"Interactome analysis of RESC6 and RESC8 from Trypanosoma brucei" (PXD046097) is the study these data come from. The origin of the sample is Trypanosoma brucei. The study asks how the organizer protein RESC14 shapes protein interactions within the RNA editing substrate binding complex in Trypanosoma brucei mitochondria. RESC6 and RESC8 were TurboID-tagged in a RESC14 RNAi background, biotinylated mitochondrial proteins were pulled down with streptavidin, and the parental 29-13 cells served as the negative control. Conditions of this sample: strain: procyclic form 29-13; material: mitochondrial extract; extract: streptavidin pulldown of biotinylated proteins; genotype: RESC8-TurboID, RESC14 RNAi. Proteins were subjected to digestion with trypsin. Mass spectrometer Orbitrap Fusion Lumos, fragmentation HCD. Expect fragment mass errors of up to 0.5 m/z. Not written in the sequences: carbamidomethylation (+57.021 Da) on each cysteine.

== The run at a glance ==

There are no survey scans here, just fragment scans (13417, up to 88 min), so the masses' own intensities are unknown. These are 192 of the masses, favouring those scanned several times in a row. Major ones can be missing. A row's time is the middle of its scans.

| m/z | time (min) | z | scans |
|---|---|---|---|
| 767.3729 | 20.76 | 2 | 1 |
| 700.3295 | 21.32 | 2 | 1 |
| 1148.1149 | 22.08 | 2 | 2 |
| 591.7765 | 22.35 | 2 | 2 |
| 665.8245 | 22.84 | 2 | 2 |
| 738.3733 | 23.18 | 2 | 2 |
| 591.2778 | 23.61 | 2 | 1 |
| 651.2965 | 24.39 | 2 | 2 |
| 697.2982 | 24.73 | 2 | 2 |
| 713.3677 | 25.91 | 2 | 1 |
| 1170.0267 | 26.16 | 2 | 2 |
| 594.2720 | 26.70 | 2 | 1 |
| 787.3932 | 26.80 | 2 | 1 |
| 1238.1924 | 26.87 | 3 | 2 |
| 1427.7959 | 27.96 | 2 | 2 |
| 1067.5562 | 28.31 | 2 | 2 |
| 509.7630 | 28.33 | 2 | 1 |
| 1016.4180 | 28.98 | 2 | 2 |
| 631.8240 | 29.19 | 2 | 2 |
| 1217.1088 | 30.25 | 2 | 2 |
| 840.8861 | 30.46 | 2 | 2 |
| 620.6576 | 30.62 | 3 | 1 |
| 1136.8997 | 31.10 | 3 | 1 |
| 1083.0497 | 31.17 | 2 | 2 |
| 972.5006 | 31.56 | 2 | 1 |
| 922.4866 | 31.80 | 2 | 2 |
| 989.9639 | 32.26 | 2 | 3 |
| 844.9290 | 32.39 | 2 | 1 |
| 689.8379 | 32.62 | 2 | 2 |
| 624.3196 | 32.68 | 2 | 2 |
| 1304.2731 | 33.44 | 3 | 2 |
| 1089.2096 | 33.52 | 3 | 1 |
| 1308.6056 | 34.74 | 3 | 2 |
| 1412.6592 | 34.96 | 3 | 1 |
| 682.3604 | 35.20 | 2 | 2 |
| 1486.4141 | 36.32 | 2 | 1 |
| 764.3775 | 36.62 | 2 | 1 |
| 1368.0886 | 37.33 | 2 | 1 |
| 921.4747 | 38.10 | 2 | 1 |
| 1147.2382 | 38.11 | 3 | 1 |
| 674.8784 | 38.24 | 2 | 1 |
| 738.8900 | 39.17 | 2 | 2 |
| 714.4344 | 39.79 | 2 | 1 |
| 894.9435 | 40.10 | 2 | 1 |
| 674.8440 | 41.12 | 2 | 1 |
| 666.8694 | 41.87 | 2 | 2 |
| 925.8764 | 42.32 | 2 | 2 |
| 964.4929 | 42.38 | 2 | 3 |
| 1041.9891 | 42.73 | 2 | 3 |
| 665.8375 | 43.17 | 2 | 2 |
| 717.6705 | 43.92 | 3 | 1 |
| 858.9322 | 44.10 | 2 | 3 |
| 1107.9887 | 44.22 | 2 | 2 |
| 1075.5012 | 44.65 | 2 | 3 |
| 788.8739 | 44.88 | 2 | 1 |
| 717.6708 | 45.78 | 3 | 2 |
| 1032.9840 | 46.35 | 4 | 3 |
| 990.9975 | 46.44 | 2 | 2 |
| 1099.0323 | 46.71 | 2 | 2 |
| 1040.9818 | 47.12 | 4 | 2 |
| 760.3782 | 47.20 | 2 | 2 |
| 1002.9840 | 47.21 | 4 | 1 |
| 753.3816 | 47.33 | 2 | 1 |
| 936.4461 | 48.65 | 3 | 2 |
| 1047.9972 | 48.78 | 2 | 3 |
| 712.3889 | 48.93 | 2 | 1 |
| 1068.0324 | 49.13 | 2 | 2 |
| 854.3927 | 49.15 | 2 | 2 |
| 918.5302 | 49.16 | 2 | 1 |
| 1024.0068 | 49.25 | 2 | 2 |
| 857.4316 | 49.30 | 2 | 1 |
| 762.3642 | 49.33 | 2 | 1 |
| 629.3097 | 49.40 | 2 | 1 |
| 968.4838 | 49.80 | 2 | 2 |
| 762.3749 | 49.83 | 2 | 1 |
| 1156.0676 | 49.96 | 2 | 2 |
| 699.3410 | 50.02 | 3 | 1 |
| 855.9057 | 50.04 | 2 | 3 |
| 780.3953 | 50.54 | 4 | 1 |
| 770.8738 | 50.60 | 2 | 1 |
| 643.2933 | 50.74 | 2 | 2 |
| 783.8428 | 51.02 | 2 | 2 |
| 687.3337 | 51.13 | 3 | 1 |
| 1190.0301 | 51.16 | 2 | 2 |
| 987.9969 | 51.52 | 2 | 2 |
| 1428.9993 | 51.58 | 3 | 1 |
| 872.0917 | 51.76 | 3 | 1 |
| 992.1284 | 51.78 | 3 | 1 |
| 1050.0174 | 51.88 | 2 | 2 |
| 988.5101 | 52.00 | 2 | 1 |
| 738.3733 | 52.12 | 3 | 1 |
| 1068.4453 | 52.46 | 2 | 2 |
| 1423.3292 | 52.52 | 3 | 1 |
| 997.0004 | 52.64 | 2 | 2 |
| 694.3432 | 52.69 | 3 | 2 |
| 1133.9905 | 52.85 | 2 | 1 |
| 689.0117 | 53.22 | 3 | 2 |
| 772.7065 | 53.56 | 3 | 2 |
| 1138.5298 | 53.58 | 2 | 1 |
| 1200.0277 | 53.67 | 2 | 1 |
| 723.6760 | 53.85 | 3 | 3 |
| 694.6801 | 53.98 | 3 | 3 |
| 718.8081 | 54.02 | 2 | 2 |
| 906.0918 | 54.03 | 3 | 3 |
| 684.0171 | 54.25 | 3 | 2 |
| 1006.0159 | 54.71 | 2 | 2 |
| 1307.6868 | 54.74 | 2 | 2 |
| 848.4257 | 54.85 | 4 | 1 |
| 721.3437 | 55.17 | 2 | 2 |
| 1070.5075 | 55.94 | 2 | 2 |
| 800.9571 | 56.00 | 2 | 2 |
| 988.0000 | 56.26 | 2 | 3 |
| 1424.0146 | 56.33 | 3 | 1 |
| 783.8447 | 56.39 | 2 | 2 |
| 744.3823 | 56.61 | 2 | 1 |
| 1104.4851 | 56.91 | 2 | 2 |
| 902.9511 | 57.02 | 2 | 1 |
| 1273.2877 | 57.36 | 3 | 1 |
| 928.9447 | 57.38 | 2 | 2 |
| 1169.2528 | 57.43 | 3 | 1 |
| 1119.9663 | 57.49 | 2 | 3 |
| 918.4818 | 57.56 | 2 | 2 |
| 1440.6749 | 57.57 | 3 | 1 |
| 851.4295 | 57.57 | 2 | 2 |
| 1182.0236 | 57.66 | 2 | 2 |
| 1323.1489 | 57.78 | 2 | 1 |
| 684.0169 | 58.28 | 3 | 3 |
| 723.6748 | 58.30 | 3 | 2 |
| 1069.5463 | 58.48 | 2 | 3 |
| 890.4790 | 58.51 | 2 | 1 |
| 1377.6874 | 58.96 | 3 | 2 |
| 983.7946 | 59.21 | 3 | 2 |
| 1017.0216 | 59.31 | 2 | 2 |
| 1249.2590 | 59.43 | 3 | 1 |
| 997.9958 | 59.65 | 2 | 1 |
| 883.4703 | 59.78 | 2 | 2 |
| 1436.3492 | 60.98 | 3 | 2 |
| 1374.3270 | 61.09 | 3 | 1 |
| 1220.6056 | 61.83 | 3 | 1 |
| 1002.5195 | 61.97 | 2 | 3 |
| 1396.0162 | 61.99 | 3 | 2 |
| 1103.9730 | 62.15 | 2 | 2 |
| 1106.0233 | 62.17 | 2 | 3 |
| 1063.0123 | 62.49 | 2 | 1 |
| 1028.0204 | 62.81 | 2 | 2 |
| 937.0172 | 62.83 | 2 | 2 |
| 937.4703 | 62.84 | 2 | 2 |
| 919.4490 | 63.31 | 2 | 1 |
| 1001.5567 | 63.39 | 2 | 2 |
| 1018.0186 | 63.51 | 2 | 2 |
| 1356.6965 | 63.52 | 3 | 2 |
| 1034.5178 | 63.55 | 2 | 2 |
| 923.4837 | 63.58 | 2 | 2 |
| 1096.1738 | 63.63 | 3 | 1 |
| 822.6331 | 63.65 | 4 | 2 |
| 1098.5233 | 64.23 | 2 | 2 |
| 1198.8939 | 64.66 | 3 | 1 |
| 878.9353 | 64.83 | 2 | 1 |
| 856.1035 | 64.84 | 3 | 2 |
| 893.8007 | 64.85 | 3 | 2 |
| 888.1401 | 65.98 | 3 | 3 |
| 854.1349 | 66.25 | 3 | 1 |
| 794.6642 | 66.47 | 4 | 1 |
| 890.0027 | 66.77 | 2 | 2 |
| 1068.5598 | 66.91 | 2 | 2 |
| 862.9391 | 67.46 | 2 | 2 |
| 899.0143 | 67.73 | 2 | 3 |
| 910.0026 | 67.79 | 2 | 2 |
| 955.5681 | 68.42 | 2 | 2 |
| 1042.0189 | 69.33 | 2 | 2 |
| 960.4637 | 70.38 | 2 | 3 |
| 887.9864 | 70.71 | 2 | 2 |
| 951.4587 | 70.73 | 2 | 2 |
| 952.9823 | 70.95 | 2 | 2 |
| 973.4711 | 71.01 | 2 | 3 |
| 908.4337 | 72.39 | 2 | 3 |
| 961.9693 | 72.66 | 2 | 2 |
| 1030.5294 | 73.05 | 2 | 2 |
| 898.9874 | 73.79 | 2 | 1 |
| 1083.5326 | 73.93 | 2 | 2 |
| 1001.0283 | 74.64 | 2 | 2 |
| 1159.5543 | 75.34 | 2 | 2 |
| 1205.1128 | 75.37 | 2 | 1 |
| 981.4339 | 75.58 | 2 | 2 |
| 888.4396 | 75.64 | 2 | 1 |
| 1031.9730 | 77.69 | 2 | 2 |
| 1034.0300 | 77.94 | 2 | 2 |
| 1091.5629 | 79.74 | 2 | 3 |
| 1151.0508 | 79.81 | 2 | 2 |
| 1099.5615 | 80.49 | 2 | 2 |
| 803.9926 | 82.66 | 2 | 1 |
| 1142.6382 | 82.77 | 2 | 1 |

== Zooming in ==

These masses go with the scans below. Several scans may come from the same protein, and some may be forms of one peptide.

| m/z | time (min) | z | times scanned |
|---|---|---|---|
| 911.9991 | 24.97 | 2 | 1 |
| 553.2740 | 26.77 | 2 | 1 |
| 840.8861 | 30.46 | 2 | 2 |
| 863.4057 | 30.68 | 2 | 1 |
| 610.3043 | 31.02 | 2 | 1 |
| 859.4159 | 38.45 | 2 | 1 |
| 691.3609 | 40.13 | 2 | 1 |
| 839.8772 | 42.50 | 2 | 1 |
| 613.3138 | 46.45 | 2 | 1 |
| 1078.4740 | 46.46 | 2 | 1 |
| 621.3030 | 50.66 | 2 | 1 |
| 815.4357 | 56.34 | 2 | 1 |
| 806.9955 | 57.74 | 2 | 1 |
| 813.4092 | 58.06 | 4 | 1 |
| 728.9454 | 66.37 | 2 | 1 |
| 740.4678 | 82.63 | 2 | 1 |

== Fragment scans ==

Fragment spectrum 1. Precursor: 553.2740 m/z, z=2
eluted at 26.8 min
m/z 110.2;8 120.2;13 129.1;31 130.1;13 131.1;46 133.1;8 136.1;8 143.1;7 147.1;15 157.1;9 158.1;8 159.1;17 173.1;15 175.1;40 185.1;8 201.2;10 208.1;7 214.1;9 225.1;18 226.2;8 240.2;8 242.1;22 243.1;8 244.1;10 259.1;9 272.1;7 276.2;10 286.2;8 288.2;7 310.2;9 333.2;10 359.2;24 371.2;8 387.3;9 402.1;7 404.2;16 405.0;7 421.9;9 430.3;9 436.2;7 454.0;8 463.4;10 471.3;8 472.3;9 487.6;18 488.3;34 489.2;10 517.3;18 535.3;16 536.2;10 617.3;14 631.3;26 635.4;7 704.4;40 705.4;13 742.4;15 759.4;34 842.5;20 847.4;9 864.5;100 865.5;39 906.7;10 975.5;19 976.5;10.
Possible identities:
- LQCSEEALR: 99%
From: LysM domain-containing protein (Tb05.45E22.300, Q57Z45)
Explained peaks:
mz,ion
157.1,y1-H2O
175.1,y1
214.1,a2
225.1,b2-NH3
242.1,b2
288.2,y2
359.2,y3
402.1,b3
488.3,y4
617.3,y5
704.4,y6
705.4,y6 M+1
864.5,y7
865.5,y7 M+1

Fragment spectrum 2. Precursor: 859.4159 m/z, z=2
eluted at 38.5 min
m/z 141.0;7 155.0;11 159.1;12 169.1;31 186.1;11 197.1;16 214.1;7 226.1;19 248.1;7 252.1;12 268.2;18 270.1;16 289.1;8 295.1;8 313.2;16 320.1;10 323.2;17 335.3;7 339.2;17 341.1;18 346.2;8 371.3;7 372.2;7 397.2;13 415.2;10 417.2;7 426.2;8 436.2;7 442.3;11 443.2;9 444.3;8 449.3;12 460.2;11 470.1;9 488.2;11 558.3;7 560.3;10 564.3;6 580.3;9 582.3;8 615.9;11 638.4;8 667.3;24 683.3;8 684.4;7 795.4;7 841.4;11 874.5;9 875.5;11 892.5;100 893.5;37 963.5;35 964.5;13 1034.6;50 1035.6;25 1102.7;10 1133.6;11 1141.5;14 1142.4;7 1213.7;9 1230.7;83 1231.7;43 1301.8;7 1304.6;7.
Possible identities:
- FDGPAPVAAPQSMNSTK: 99%
From: LysM domain-containing protein (Tb05.45E22.300, Q57Z45)
Explained peaks:
mz,ion
248.1,y2
320.1,b3
335.3,y3
417.2,b4
449.3,y4
460.2,a5
488.2,b5
558.3,y11-H2O²⁺
580.3,y5
615.9,y12²⁺
667.3,y6
684.4,b7
795.4,y7
874.5,y8-H2O
875.5,y8-NH3
892.5,y8
893.5,y8 M+1
963.5,y9
964.5,y9 M+1
1034.6,y10
1035.6,y10 M+1
1133.6,y11
1213.7,y12-NH3
1230.7,y12
1231.7,y12 M+1
1301.8,y13

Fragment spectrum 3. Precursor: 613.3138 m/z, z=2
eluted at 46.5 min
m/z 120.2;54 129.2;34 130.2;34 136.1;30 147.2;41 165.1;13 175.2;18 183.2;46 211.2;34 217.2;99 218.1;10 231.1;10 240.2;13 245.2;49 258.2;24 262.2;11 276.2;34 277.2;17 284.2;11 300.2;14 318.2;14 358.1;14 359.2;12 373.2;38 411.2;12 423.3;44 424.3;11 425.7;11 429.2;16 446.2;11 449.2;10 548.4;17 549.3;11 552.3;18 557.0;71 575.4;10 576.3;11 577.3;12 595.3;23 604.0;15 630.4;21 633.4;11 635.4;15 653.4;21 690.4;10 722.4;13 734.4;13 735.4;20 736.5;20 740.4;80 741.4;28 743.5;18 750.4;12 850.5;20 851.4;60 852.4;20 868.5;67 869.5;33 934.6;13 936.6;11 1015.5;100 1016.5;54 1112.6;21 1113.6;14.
Possible identities:
- LPFQSTEFEK: 99%
From: LysM domain-containing protein (Tb05.45E22.300, Q57Z45)
Explained peaks:
mz,ion
120.2,imm. F
129.2,y1-H2O
147.2,y1
183.2,a2
211.2,b2
258.2,y2-H2O
276.2,y2
358.1,b3
423.3,y3
424.3,y3 M+1
552.3,y4
557.0,y9²⁺
635.4,y5-H2O
653.4,y5
722.4,y6-H2O
740.4,y6
741.4,y6 M+1
868.5,y7
869.5,y7 M+1
1015.5,y8
1016.5,y8 M+1
1112.6,y9
1113.6,y9 M+1

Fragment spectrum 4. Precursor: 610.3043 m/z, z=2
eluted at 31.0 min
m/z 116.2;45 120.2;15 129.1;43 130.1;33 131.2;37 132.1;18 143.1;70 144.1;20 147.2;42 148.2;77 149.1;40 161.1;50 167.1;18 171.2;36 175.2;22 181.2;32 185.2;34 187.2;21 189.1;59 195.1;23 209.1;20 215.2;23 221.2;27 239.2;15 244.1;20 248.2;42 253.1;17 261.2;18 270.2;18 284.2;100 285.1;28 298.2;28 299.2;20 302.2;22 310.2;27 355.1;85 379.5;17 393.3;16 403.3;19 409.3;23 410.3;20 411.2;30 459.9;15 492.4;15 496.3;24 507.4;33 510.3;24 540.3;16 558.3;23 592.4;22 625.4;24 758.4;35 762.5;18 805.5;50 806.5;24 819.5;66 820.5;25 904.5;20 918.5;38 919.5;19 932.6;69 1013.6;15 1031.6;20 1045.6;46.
Possible identities:
- GMLWMVTPER: 55%
From: DNA-directed DNA polymerase (Tb07.5F10.670, Q57UM9), if the peptide is right
Explained peaks:
mz,ion
161.1,a2
171.2,b2-H2O
175.2,y1
189.1,b2
284.2,b3-H2O
302.2,b3
459.9,y7²⁺
819.5,b7
820.5,b7 M+1
918.5,y7
919.5,y7 M+1
1013.6,y8-H2O
1031.6,y8
1045.6,b9

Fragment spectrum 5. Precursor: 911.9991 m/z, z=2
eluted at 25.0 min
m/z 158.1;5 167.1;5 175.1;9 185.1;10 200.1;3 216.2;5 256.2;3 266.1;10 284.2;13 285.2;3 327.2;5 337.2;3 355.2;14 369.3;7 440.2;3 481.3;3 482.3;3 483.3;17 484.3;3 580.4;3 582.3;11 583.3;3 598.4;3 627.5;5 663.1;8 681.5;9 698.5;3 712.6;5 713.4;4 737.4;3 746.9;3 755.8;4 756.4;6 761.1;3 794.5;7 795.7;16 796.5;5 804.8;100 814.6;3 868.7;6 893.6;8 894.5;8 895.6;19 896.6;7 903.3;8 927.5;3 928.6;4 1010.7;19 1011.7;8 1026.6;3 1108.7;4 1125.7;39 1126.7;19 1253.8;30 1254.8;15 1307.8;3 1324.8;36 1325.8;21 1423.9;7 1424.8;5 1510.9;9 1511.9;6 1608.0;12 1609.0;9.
Possible identities:
- SKPSVAKDDTLVVNGHR: 99%
From: Glyceraldehyde-3-phosphate dehydrogenase, glycosomal (P22512)
Explained peaks:
mz,ion
158.1,y1-NH3
175.1,y1
216.2,b2
369.3,y3
481.3,b5-H2O
482.3,b5-NH3
483.3,y4
484.3,y4 M+1
582.3,y5
583.3,y5 M+1
627.5,y11²⁺
663.1,y12²⁺
681.5,y6 or b7-NH3
698.5,b7
712.6,y13²⁺
794.5,y7
795.7,y15-H2O²⁺ or b8-H2O
804.8,y15²⁺
868.7,y16²⁺
895.6,y8
896.6,y8 M+1
903.3,precursor-H2O²⁺
928.6,b9
1010.7,y9
1108.7,y10-NH3
1125.7,y10
1126.7,y10 M+1
1253.8,y11
1254.8,y11 M+1
1307.8,y12-NH3
1324.8,y12
1325.8,y12 M+1
1423.9,y13
1424.8,y13 M+1
1510.9,y14
1511.9,b15
1608.0,y15
1609.0,y15 M+1

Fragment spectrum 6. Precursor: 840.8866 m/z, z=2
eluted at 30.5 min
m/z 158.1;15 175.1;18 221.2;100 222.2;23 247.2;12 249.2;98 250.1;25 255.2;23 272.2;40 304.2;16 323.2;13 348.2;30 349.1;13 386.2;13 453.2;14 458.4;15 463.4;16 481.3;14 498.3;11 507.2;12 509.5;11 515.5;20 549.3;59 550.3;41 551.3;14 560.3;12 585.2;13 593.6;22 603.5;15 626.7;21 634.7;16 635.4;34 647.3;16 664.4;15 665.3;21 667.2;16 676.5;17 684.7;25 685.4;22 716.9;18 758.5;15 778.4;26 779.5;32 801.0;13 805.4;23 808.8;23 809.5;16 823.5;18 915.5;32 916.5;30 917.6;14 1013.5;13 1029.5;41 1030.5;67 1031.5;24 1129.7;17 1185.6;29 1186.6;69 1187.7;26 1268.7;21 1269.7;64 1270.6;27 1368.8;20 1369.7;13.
Possible identities:
- TFVM[Oxidation]GVNHN[Deamidated]DYNPR: 45%
- TFVM[Oxidation]GVN[Deamidated]HNDYNPR: 45%
From: Glyceraldehyde-3-phosphate dehydrogenase, glycosomal (P22512) (or a close relative)
Explained peaks for the first candidate:
mz,ion
175.1,y1
221.2,a2
249.2,b2
255.2,y2-NH3
272.2,y2
348.2,b3
386.2,y3
509.5,b9²⁺
549.3,y4
647.3,y5-NH3
664.4,y5
716.9,y12²⁺
779.5,y6
1013.5,y8-NH3
1030.5,y8
1031.5,y8 M+1
1186.6,y10
1187.7,y10 M+1

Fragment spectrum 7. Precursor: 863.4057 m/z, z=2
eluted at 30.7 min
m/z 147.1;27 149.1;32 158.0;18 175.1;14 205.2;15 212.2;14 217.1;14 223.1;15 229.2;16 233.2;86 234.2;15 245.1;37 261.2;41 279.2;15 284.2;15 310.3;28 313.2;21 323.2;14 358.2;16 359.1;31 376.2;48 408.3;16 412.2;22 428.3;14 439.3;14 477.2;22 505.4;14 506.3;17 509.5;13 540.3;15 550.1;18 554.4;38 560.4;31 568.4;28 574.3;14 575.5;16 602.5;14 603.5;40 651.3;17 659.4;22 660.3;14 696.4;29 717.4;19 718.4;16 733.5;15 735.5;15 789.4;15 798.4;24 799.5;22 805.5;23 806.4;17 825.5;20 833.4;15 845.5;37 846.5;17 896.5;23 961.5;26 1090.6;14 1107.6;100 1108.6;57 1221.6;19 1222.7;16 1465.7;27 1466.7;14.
Possible identities:
- FLDENPNAEKEEYK: 99%
From: Glucose-regulated protein 78, putative (Tb11.02.5450, Q384Q5)
Explained peaks:
mz,ion
147.1,y1
233.2,a2
261.2,b2
310.3,y2
358.2,b3-H2O
376.2,b3
439.3,y3
477.2,a4
505.4,b4
554.4,y9²⁺
568.4,y4
696.4,y5
733.5,y12²⁺
825.5,y6
896.5,y7
1107.6,y9
1108.6,y9 M+1
1221.6,y10
1222.7,y10 M+1
1465.7,y12
1466.7,y12 M+1

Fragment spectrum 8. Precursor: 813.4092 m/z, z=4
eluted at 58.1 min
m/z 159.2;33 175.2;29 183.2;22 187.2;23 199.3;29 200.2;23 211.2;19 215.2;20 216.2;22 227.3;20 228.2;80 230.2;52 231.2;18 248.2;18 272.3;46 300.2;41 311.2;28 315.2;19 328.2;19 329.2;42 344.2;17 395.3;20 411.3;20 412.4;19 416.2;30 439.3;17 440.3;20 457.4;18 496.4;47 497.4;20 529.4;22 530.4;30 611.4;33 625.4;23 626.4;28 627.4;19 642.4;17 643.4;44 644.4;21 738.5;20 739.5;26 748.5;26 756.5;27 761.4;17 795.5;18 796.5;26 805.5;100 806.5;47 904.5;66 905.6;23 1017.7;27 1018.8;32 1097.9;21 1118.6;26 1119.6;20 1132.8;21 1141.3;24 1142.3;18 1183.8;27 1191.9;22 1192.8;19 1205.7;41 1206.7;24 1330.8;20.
Possible identities: no peptide assigned

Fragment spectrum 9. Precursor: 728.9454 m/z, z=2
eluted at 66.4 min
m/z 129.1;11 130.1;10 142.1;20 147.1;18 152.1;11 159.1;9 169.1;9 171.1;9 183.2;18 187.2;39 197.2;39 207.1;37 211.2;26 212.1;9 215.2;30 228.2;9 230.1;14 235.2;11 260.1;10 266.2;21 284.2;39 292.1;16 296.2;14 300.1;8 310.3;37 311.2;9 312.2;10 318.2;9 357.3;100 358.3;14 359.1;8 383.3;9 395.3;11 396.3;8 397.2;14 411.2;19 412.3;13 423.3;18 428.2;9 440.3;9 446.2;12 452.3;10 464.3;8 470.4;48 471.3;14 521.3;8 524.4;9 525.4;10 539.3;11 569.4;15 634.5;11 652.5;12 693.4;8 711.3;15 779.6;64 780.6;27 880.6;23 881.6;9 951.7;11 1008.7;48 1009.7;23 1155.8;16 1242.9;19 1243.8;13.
Possible identities:
- LTSFGATPLVLPLK: 99%
From: LysM domain-containing protein (Tb05.45E22.300, Q57Z45)
Explained peaks:
mz,ion
129.1,y1-H2O
147.1,y1
187.2,a2
197.2,b2-H2O
215.2,b2
260.1,y2
284.2,b3-H2O
357.3,y3
358.3,y3 M+1
452.3,y4-H2O
470.4,y4
471.3,y4 M+1
569.4,y5
779.6,y7
780.6,y7 M+1
880.6,y8
881.6,y8 M+1
951.7,y9
1008.7,y10
1009.7,y10 M+1
1155.8,y11
1242.9,y12
1243.8,y12 M+1

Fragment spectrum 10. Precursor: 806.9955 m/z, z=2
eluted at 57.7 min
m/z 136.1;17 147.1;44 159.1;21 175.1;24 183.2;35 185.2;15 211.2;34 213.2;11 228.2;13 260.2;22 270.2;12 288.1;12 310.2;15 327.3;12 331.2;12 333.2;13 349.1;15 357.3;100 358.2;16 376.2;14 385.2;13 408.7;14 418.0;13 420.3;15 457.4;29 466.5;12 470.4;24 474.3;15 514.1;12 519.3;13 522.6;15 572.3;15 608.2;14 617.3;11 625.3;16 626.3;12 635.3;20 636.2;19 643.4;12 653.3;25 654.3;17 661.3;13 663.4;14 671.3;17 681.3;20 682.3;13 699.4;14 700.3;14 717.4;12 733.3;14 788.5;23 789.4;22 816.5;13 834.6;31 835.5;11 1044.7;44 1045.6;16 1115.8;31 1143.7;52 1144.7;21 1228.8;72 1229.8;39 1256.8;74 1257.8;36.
Compared with scan 9, the neutral mass is about 156.10 Da heavier. The peaks in common include that scan's y1, y2, y3 and y4.
Possible identities:
- RLTSFGATPLVLPLK: 99%
From: LysM domain-containing protein (Tb05.45E22.300, Q57Z45)
Explained peaks:
mz,ion
147.1,y1
260.2,y2
270.2,b2
357.3,y3
358.2,y3 M+1
466.5,b9²⁺
470.4,y4
733.3,b7
816.5,b8-H2O
834.6,b8
835.5,b8 M+1
1044.7,b10
1045.6,b10 M+1
1143.7,b11
1144.7,b11 M+1
1256.8,b12
1257.8,b12 M+1

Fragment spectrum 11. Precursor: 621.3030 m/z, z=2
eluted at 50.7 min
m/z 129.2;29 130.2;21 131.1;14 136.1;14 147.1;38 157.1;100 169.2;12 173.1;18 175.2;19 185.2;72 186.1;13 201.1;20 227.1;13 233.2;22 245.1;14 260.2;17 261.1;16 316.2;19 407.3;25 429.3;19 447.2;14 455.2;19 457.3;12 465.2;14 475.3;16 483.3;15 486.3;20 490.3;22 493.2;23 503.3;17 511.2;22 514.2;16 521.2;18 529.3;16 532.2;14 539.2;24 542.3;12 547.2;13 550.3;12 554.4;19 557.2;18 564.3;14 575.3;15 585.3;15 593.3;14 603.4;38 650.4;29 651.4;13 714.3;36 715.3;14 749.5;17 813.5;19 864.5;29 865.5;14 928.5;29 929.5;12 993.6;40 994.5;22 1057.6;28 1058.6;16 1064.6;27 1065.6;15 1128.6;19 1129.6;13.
Possible identities:
- LAEDVCM[Oxidation]FLK: 99%
From: LysM domain-containing protein (Tb05.45E22.300, Q57Z45)
Explained peaks:
mz,ion
129.2,y1-H2O
147.1,y1
157.1,a2
185.2,b2
260.2,y2
407.3,y3
429.3,b4
529.3,y8²⁺
554.4,y4
714.3,y5
715.3,y5 M+1
813.5,y6
928.5,y7
929.5,y7 M+1
1057.6,y8
1058.6,y8 M+1
1128.6,y9
1129.6,y9 M+1

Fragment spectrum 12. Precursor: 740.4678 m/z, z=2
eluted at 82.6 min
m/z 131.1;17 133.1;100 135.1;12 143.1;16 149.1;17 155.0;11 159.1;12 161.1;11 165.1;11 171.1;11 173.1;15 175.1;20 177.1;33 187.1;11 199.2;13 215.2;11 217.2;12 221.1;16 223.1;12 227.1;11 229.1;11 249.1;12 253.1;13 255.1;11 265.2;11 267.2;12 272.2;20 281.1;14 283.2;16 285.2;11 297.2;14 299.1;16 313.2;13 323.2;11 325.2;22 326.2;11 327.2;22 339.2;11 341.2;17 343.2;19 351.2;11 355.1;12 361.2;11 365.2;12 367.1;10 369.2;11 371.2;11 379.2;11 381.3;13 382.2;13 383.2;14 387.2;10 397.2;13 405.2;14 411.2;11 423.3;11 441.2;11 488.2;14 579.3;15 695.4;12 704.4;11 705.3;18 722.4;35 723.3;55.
Possible identities: unidentified

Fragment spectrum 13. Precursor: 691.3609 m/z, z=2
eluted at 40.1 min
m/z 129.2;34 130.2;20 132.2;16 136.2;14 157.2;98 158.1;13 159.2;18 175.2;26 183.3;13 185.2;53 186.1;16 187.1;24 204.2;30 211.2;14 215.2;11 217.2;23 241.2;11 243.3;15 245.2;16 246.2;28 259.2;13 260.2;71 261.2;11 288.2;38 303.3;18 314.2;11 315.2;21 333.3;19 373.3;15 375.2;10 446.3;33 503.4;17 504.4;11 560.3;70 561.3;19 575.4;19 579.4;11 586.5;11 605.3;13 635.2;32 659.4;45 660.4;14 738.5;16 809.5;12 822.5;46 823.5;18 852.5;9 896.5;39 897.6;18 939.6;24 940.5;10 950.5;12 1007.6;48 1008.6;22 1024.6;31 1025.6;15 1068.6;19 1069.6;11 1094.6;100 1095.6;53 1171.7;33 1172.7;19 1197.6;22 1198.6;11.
Compared with scan 3, this peptide measures about 156.09 Da heavier. Shared peaks include that scan's b2. Shifted by that mass: scan 3's y1 to 303.3 (y2 here), y3 to 579.4 (y4 here), y5 to 809.5 (y6 here), y6 to 896.5 (y7 here), y7 to 1024.6 (y8 here).
Possible identities:
- LPFQSTEFEKR: 99%
From: LysM domain-containing protein (Tb05.45E22.300, Q57Z45)
Explained peaks:
mz,ion
157.2,y1-H2O
175.2,y1
183.3,a2
211.2,b2
303.3,y2
579.4,y4
586.5,y9²⁺
635.2,y10²⁺
809.5,y6
896.5,y7
897.6,y7 M+1
950.5,b8
1024.6,y8
1025.6,y8 M+1
1171.7,y9
1172.7,y9 M+1

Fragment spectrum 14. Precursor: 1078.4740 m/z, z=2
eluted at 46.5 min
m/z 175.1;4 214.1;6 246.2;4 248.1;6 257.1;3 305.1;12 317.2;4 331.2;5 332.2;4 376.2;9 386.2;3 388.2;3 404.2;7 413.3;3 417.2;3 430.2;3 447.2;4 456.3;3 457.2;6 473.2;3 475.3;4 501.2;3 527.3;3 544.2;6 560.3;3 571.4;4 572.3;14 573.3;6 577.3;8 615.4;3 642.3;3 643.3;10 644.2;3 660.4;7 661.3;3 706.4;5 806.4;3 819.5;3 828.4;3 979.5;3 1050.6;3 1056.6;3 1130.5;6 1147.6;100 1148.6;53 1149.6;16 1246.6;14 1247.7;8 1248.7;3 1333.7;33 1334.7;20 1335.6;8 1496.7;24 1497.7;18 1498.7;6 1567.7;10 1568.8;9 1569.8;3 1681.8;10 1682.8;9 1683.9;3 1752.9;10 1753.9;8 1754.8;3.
Possible identities:
- SCGVANAYSVPACLECGNAR: 99%
From: RanBP2-type domain-containing protein (Tb10.70.1120, Q38B22)
Explained peaks:
mz,ion
175.1,y1
246.2,y2
248.1,b2
305.1,b3
376.2,a4
386.2,b4-H2O
404.2,b4
417.2,y4
447.2,a5
457.2,b5-H2O
475.3,b5
560.3,y5-NH3
571.4,b6-H2O
572.3,b6-NH3
573.3,b6-NH3 M+1
577.3,y5
642.3,b7-H2O
643.3,b7-NH3
644.2,b7-NH3 M+1
660.4,b7
661.3,b7 M+1
706.4,y6
806.4,b8-NH3
819.5,y7
979.5,y8
1050.6,y9
1130.5,y10-NH3
1147.6,y10
1148.6,y10 M+1
1246.6,y11
1247.7,y11 M+1
1333.7,y12
1334.7,y12 M+1
1496.7,y13
1497.7,y13 M+1
1567.7,y14
1568.8,y14 M+1
1681.8,y15
1682.8,y15 M+1
1752.9,y16
1753.9,y16 M+1

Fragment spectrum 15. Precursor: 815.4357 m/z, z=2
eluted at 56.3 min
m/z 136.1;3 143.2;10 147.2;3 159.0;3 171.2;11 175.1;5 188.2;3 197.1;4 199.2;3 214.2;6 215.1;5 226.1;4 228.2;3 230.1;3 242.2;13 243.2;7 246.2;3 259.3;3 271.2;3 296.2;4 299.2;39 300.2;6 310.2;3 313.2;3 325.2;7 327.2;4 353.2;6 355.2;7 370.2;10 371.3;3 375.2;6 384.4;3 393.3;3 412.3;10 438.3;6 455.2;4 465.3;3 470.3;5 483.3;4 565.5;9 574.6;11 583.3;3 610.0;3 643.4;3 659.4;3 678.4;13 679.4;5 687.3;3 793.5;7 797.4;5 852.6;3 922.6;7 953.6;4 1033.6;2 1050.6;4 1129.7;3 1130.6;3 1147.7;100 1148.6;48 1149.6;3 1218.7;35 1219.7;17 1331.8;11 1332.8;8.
Possible identities:
- GLQIAPQEDITAFAR: 99%
From: DNA-directed DNA polymerase (Tb07.5F10.670, Q57UM9)
Explained peaks:
mz,ion
143.2,a2
171.2,b2
175.1,y1
228.2,y2-H2O
246.2,y2
271.2,a3
299.2,b3
375.2,y3-H2O
384.4,a4
393.3,y3
412.3,b4
465.3,b5-H2O
483.3,b5
565.5,y5
574.6,y10²⁺
610.0,y11²⁺
678.4,y6
679.4,y6 M+1
793.5,y7
922.6,y8
1033.6,y9-NH3
1050.6,y9
1130.6,y10-NH3
1147.7,y10
1148.6,y10 M+1
1218.7,y11
1219.7,y11 M+1
1331.8,y12
1332.8,y12 M+1

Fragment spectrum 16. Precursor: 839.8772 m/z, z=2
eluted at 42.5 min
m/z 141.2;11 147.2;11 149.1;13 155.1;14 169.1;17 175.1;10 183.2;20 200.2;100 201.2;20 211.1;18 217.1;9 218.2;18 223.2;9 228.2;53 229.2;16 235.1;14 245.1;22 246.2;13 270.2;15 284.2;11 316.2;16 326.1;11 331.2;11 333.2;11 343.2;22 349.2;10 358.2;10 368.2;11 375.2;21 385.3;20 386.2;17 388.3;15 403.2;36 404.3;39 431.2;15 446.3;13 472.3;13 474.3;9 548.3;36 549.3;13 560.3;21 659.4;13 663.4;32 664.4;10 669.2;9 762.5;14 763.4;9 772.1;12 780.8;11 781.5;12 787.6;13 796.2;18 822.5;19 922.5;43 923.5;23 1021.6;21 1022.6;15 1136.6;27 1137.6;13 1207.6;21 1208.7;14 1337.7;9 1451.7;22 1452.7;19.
Possible identities:
- NLDEADVCVDCGIAK: 99%
From: RanBP2-type domain-containing protein (Tb10.70.1120, Q38B22)
Explained peaks:
mz,ion
147.2,y1
200.2,a2
211.1,b2-NH3
218.2,y2
228.2,b2
326.1,b3-NH3
331.2,y3
343.2,b3
388.3,y4
472.3,b4
548.3,y5
549.3,y5 M+1
663.4,y6
664.4,y6 M+1
762.5,y7
922.5,y8
923.5,y8 M+1
1021.6,y9
1022.6,y9 M+1
1136.6,y10
1137.6,y10 M+1
1207.6,y11
1208.7,y11 M+1
1451.7,y13
1452.7,y13 M+1

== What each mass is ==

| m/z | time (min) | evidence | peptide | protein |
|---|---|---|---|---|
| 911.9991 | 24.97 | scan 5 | SKPSVAKDDTLVVNGHR | Glyceraldehyde-3-phosphate dehydrogenase, glycosomal (P22512) |
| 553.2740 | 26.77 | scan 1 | LQCSEEALR | Tb05.45E22.300 |
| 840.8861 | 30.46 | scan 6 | TFVM[Oxidation]GVNHN[Deamidated]DYNPR (site uncertain) | Glyceraldehyde-3-phosphate dehydrogenase, glycosomal (P22512) (or a close relative) |
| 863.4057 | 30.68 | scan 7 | FLDENPNAEKEEYK | Glucose-regulated protein 78, putative (Q384Q5) |
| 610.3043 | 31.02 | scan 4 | GMLWMVTPER (uncertain) | Tb07.5F10.670, if the peptide is right |
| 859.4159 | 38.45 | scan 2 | FDGPAPVAAPQSMNSTK | Tb05.45E22.300 |
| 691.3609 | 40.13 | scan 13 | LPFQSTEFEKR | Tb05.45E22.300 |
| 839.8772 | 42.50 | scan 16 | NLDEADVCVDCGIAK | RanBP2-type domain-containing protein (Q38B22) |
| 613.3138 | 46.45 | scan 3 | LPFQSTEFEK | Tb05.45E22.300 |
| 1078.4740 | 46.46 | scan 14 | SCGVANAYSVPACLECGNAR | RanBP2-type domain-containing protein (Q38B22) |
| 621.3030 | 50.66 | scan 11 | LAEDVCM[Oxidation]FLK | Tb05.45E22.300 |
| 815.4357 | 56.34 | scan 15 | GLQIAPQEDITAFAR | Tb07.5F10.670 |
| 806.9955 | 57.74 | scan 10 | RLTSFGATPLVLPLK | Tb05.45E22.300 |
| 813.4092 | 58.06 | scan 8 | no label | - |
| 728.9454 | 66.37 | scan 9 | LTSFGATPLVLPLK | Tb05.45E22.300 |
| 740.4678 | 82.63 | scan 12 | no label | - |

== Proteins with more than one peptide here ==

- Scans 1, 2, 3, 9, 10, 11 and 13: 7 peptides of LysM domain-containing protein (Tb05.45E22.300, Q57Z45). These scans cover residues 24-40, 260-269, 405-415, 528-542 and 631-639 of its 817 residues.
- Scans 5 and 6: 2 peptides of Glyceraldehyde-3-phosphate dehydrogenase, glycosomal (P22512). These scans cover residues 68-84 and 143-156 of its 359 residues. 1 of the peptides could also come from a close relative.
- Scans 14 and 16: 2 peptides of RanBP2-type domain-containing protein (Tb10.70.1120, Q38B22). These scans cover residues 759-778 and 986-1000 of its 1003 residues.